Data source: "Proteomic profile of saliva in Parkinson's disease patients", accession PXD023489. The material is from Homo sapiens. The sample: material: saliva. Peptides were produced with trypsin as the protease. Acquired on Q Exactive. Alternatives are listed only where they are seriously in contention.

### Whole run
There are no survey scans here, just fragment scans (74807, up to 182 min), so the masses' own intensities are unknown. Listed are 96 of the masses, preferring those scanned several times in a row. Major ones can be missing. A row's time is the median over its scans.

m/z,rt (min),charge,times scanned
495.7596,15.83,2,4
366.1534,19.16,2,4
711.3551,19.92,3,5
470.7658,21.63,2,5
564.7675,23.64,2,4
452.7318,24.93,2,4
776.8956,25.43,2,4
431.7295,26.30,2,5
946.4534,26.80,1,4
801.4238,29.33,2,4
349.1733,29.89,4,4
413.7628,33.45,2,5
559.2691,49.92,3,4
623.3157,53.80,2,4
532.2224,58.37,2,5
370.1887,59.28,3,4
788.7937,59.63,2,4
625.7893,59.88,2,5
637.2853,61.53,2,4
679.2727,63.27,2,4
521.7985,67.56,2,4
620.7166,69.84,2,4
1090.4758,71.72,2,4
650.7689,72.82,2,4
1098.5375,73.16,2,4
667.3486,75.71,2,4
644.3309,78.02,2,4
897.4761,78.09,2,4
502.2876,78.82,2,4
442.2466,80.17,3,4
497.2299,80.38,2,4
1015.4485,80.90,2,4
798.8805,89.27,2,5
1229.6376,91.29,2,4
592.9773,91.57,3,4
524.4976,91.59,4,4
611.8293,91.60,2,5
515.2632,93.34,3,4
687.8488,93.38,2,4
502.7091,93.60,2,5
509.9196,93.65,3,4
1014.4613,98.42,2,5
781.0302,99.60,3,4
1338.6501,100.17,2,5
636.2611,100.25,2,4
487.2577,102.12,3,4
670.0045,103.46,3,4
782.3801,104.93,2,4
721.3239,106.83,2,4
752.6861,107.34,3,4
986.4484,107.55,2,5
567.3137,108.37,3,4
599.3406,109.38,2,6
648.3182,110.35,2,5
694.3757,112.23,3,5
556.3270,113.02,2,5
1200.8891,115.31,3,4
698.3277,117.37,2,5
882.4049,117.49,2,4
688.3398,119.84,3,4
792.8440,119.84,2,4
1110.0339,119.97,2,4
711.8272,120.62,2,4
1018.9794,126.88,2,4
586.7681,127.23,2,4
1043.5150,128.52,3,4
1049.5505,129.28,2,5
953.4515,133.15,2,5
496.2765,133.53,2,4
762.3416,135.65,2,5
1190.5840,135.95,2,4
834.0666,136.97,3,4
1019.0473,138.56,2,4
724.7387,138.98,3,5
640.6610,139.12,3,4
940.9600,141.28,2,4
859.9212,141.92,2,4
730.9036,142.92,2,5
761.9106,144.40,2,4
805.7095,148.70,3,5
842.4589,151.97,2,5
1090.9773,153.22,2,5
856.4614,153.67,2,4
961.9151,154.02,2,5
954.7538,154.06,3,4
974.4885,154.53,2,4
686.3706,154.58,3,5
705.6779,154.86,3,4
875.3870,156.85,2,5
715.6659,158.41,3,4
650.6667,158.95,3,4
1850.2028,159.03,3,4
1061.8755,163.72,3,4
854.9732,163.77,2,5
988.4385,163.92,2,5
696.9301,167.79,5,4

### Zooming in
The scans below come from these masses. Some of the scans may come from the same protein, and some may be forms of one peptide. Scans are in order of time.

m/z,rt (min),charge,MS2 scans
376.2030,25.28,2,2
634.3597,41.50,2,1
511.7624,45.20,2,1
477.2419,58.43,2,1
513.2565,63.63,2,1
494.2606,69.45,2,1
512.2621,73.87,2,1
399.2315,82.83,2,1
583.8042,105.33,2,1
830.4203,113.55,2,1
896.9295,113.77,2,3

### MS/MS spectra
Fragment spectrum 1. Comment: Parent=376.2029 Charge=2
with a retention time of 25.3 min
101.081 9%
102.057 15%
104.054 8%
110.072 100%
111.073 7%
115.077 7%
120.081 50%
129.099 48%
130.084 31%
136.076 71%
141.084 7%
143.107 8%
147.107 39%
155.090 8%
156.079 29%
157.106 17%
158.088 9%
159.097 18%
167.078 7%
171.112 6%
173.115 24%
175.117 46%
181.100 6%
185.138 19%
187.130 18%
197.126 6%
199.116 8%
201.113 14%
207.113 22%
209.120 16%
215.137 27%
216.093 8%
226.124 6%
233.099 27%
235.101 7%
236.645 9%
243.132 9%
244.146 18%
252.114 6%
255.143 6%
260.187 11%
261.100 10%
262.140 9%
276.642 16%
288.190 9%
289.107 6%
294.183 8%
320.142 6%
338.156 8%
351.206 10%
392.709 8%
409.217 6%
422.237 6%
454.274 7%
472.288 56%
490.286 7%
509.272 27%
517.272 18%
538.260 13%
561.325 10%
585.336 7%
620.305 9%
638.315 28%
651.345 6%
What each peak is: 294.183: y2 +FK, 351.206: y3 +G, 422.237: y4 +A, 509.272: y5 +S, 255.143: y5++, 638.315: y6 +E, 243.132: b2 +IE, 130.084: y1-NH3, 620.305: y6-H2O, 215.137: a2, 120.081: F immonium
Potential peptides:
* IESAGFK [very high, 98%]

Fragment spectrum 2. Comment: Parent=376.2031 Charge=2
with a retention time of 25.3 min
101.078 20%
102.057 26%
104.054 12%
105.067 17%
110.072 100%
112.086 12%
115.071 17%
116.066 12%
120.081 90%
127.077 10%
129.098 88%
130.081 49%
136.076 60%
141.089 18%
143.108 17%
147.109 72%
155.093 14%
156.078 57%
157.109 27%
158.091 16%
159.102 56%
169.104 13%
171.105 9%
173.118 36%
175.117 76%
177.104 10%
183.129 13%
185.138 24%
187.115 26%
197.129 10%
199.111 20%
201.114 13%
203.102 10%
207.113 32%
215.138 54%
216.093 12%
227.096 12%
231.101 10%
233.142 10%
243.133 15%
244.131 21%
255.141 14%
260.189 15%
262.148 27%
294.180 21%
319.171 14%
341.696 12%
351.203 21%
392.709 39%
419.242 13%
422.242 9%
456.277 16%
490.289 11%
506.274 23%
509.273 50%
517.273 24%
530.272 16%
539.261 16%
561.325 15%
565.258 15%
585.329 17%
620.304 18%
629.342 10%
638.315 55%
The same precursor as scan 1 and at about the same time. Recurring here: scan 1's b2, y2, y3, y4, y5, y5++ and y6.
What each peak is: 294.180: y2 +FK, 351.203: y3 +G, 422.242: y4 +A, 509.273: y5 +S, 255.141: y5++, 638.315: y6 +E, 243.133: b2 +IE, 620.304: y6-H2O, 215.138: a2, 120.081: F immonium
Potential peptides:
* IESAGFK [very high, 98%]

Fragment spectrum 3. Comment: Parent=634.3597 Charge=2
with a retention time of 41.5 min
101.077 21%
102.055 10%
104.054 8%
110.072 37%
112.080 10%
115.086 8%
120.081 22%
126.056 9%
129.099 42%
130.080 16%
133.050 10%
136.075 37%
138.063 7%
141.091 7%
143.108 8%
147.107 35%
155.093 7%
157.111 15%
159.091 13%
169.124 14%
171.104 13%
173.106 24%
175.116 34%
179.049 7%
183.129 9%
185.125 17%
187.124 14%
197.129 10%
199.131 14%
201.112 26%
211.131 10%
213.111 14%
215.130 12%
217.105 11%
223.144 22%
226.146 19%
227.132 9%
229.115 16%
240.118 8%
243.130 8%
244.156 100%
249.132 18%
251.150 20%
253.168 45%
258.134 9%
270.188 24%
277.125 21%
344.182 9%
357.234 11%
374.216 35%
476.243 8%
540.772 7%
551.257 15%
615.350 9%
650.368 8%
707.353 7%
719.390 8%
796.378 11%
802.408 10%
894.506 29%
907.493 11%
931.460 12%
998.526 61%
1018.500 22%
What each peak is: 175.116: y1 +R, 374.216: y3 +AQ, 802.408: y7, 998.526: y9 +PV, 894.506: b8, 253.168: b2-NH3, 102.055: E immonium
Potential peptides:
* LRPVLAEDAQR [low, 55%]

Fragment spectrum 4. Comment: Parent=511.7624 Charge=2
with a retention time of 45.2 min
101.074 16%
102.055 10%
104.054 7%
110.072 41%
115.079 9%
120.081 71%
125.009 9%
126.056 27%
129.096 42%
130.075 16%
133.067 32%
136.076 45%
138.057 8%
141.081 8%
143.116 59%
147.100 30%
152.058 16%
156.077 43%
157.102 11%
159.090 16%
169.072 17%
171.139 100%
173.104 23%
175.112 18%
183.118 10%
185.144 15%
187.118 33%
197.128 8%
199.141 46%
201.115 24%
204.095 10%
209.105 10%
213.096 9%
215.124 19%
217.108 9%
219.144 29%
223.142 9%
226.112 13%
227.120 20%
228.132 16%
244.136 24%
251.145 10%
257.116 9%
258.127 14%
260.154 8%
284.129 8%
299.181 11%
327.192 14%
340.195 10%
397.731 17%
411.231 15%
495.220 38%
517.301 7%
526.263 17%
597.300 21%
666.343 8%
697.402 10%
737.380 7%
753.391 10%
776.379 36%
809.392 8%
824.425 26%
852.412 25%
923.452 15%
What each peak is: 517.301: y4, 776.379: y7 +GSD, 923.452: y8 +F, 102.055: E immonium, 120.081: F immonium
Potential peptides:
* VFGSDLQEK [low, 45%]

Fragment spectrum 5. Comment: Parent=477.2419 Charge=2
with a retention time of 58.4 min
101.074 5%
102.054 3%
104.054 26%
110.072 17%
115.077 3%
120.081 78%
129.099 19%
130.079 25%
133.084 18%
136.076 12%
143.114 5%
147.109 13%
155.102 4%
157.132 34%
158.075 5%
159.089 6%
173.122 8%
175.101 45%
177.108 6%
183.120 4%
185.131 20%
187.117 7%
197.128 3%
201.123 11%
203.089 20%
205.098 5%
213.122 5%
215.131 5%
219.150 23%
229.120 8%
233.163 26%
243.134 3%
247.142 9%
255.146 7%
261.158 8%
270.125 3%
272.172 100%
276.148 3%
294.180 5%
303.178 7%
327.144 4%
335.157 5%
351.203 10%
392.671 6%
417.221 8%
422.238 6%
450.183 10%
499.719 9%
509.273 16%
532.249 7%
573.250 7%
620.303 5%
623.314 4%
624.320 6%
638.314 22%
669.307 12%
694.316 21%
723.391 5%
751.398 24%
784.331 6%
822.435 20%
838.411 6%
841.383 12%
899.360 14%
Compared with scan 2, the neutral mass is about 202.08 Da heavier. Shared peaks include scan 2's y2, y3, y4, y5 and y6.
What each peak is: 294.180: y2 +FK, 351.203: y3 +G, 422.238: y4 +A, 509.273: y5 +S, 638.314: y6 +E, 751.398: y7 +I, 822.435: y8 +A, 532.249: b5, 620.303: y6-H2O, 102.054: E immonium, 104.054: M immonium, 120.081: F immonium
Potential peptides:
* MAIESAGFK [very high, 99%]

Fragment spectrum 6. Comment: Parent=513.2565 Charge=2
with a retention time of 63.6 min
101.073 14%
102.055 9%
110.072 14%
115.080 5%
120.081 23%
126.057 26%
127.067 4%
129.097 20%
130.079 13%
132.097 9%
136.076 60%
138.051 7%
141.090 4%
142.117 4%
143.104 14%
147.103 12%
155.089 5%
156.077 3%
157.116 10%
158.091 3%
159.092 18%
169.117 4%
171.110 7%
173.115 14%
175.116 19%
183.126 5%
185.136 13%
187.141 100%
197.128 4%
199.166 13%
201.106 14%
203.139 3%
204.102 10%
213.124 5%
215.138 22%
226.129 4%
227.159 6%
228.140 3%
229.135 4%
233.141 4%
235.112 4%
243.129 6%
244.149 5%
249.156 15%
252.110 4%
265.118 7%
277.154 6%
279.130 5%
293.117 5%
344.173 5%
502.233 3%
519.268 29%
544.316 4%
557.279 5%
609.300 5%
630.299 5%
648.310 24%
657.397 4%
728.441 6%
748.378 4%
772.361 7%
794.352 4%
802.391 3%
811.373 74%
What each peak is: 175.116: y1 +R, 519.268: y4 +GTW, 648.310: y5 +E, 811.373: y6 +Y, 215.138: b2 +TL, 158.091: y1-NH3, 344.173: y2-NH3, 630.299: y5-H2O, 794.352: y6-NH3, 197.128: b2-H2O, 187.141: a2, 277.154: int LY, 102.055: E immonium, 136.076: Y immonium, 159.092: W immonium
Potential peptides:
* TLYEGTWR [very high, 98%]

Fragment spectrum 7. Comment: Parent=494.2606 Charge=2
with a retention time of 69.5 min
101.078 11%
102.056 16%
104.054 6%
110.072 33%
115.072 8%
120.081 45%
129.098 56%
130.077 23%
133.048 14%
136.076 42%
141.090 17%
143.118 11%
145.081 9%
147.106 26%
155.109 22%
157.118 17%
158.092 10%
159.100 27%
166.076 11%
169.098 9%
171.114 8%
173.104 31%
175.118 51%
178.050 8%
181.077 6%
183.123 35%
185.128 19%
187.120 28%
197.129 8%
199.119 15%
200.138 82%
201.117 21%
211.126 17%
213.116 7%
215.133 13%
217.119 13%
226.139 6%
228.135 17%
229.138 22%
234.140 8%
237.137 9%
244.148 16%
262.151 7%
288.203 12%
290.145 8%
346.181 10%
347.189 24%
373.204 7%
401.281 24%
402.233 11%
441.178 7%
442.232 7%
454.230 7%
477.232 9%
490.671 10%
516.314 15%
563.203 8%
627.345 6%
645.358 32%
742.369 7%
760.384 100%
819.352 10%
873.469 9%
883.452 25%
What each peak is: 175.118: y1 +R, 288.203: y2 +I, 516.314: y4 +DL, 645.358: y5 +E, 760.384: y6 +D, 873.469: y7 +L, 228.135: b2 +NL, 158.092: y1-NH3, 627.345: y5-H2O, 742.369: y6-H2O, 200.138: a2, 102.056: E immonium
Potential peptides:
* NLDEDLIR [very high, 98%]

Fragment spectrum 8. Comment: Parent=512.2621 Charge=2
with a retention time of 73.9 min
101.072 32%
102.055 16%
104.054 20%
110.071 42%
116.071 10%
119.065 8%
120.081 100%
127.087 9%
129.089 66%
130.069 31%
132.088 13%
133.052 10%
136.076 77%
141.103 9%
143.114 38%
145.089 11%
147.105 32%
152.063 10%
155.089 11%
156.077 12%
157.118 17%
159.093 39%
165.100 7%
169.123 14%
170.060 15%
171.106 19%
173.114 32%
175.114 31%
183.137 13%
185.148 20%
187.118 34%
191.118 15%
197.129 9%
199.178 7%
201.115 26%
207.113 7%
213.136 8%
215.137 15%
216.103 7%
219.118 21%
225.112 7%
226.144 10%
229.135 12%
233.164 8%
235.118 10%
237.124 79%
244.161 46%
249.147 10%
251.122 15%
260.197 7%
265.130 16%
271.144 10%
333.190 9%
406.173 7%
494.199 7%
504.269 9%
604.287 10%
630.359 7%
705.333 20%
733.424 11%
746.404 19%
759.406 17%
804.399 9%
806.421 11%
What each peak is: 244.161: y2 +PK, 630.359: y5 +WTV, 759.406: y6 +E, 237.124: a2, 102.055: E immonium, 136.076: Y immonium, 159.093: W immonium
Potential peptides:
* TYEWTVPK [very low, 30%]

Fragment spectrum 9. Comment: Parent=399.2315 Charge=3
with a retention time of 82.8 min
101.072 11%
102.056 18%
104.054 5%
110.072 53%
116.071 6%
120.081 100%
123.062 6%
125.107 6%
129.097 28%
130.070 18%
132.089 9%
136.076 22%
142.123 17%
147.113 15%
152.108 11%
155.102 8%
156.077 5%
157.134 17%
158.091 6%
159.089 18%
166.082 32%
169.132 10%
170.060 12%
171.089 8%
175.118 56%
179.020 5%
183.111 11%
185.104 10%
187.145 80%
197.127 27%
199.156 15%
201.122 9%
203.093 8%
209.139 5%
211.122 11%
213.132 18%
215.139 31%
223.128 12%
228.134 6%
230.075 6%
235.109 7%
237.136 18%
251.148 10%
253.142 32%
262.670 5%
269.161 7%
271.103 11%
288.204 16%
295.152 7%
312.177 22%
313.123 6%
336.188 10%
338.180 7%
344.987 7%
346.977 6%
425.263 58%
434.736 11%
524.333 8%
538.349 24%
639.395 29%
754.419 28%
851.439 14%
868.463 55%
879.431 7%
What each peak is: 175.118: y1 +R, 312.177: y2 +H, 425.263: y3 +L, 213.132: y3++, 538.349: y4 +L, 639.395: y5 +T, 754.419: y6 +D, 868.463: y7 +N, 434.736: y7++, 215.139: b2 +LT, 158.091: y1-NH3, 295.152: y2-NH3, 851.439: y7-NH3, 197.127: b2-H2O, 187.145: a2, 228.134: int LN, 230.075: int ND, 251.148: int LH, 110.072: H immonium
Potential peptides:
* LTLNDTLLHR [very high, 99%]

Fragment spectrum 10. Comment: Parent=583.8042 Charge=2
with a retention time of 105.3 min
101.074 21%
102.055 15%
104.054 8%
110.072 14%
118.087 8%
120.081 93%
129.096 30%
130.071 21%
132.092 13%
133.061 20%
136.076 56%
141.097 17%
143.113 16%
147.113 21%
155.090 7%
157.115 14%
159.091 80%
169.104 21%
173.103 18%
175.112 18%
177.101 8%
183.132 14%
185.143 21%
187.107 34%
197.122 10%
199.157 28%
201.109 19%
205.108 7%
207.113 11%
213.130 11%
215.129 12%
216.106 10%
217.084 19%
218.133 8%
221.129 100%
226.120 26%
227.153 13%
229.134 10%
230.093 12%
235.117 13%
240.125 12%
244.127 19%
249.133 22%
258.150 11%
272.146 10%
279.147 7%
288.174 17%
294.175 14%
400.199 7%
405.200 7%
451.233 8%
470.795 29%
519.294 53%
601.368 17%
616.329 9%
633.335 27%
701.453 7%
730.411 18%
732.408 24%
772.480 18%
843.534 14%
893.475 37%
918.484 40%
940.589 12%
What each peak is: 147.113: y1 +K, 519.294: y4 +PQF, 633.335: y5 +N, 732.408: y6 +V, 918.484: y7 +W, 451.233: y7-NH3++, 221.129: a2, 400.199: int WVN, 120.081: F immonium, 159.091: W immonium
Potential peptides:
* TFWVNPQFK [very high, 99%]

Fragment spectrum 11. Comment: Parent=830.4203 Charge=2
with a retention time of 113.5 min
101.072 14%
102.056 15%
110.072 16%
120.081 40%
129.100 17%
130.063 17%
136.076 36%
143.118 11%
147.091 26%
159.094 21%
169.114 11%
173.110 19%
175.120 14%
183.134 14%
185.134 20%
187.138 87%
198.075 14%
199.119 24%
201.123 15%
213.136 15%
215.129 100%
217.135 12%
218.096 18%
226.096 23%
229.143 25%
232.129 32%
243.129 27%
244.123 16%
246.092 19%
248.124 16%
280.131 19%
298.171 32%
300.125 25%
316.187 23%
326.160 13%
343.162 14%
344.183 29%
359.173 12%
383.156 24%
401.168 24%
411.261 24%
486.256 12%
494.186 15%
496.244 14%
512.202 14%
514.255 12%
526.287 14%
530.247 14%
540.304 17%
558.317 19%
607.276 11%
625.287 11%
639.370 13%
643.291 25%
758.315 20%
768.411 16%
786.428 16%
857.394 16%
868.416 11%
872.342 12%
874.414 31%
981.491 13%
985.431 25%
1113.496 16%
What each peak is: 232.129: y2 +NV, 874.414: y8, 316.187: b3 +TIT, 558.317: b5 +LE, 786.428: b7 +VE, 343.162: y3-H2O, 857.394: y8-NH3, 411.261: b4-H2O, 540.304: b5-H2O, 639.370: b6-H2O, 768.411: b7-H2O, 344.183: int TLE, 401.168: int PSDT, 514.255: int PSDTI, 643.291: int PSDTIE, 102.056: E immonium
Potential peptides:
* TITLEVEPSDTIENV [high, 85%]

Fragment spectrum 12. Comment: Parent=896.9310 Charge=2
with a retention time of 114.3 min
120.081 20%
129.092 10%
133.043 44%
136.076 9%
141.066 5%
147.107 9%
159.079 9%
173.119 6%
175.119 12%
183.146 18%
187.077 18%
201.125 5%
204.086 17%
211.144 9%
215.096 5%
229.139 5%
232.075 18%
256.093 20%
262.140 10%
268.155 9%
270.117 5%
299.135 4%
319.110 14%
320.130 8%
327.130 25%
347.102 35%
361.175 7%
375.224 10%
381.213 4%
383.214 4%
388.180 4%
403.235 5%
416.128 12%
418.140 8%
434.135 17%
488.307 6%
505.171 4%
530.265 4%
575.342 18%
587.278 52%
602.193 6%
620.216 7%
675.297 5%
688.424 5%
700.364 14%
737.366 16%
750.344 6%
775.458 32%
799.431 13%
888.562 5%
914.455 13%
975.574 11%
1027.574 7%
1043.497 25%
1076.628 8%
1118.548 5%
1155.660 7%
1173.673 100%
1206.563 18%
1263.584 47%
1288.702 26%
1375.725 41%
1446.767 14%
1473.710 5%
What each peak is: 175.119: y1 +R, 700.364: y6, 799.431: y7 +V, 914.455: y8 +D, 1043.497: y9 +E, 1263.584: y11 +GY, 1473.710: y13 +PL, 737.366: y13++, 320.130: b3 +FGD, 530.265: b5 +PL, 587.278: b6 +G, 750.344: b7 +Y, 1206.563: b11, 675.297: int PLGYED, 120.081: F immonium, 136.076: Y immonium
Potential peptides:
* FGDPLGYEDVIPEADR [high, 90%]

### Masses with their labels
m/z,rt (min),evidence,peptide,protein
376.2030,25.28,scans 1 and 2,IESAGFK,CAPN1
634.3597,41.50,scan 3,LRPVLAEDAQR (uncertain),"ITGAM, if the peptide is right"
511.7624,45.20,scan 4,VFGSDLQEK (only a guess),"UBA1, if the peptide is right"
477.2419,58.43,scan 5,MAIESAGFK,CAPN1
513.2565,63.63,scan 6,TLYEGTWR,CAPN1
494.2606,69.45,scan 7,NLDEDLIR,UBA1 (or a close relative)
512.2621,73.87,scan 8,TYEWTVPK (only a guess),"CP, if the peptide is right"
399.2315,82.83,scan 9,LTLNDTLLHR,CAPN1
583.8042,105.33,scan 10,TFWVNPQFK,CAPN1
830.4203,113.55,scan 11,TITLEVEPSDTIENV,UBA52 (or a close relative)
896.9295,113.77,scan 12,FGDPLGYEDVIPEADR,ITGAM

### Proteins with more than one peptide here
- Scans 1, 2, 5, 6, 9 and 10: 5 peptides of Calpain-1 catalytic subunit (CAPN1, P07384). These scans cover residues 124-133, 369-376, 390-398 and 642-650 of its 714 residues.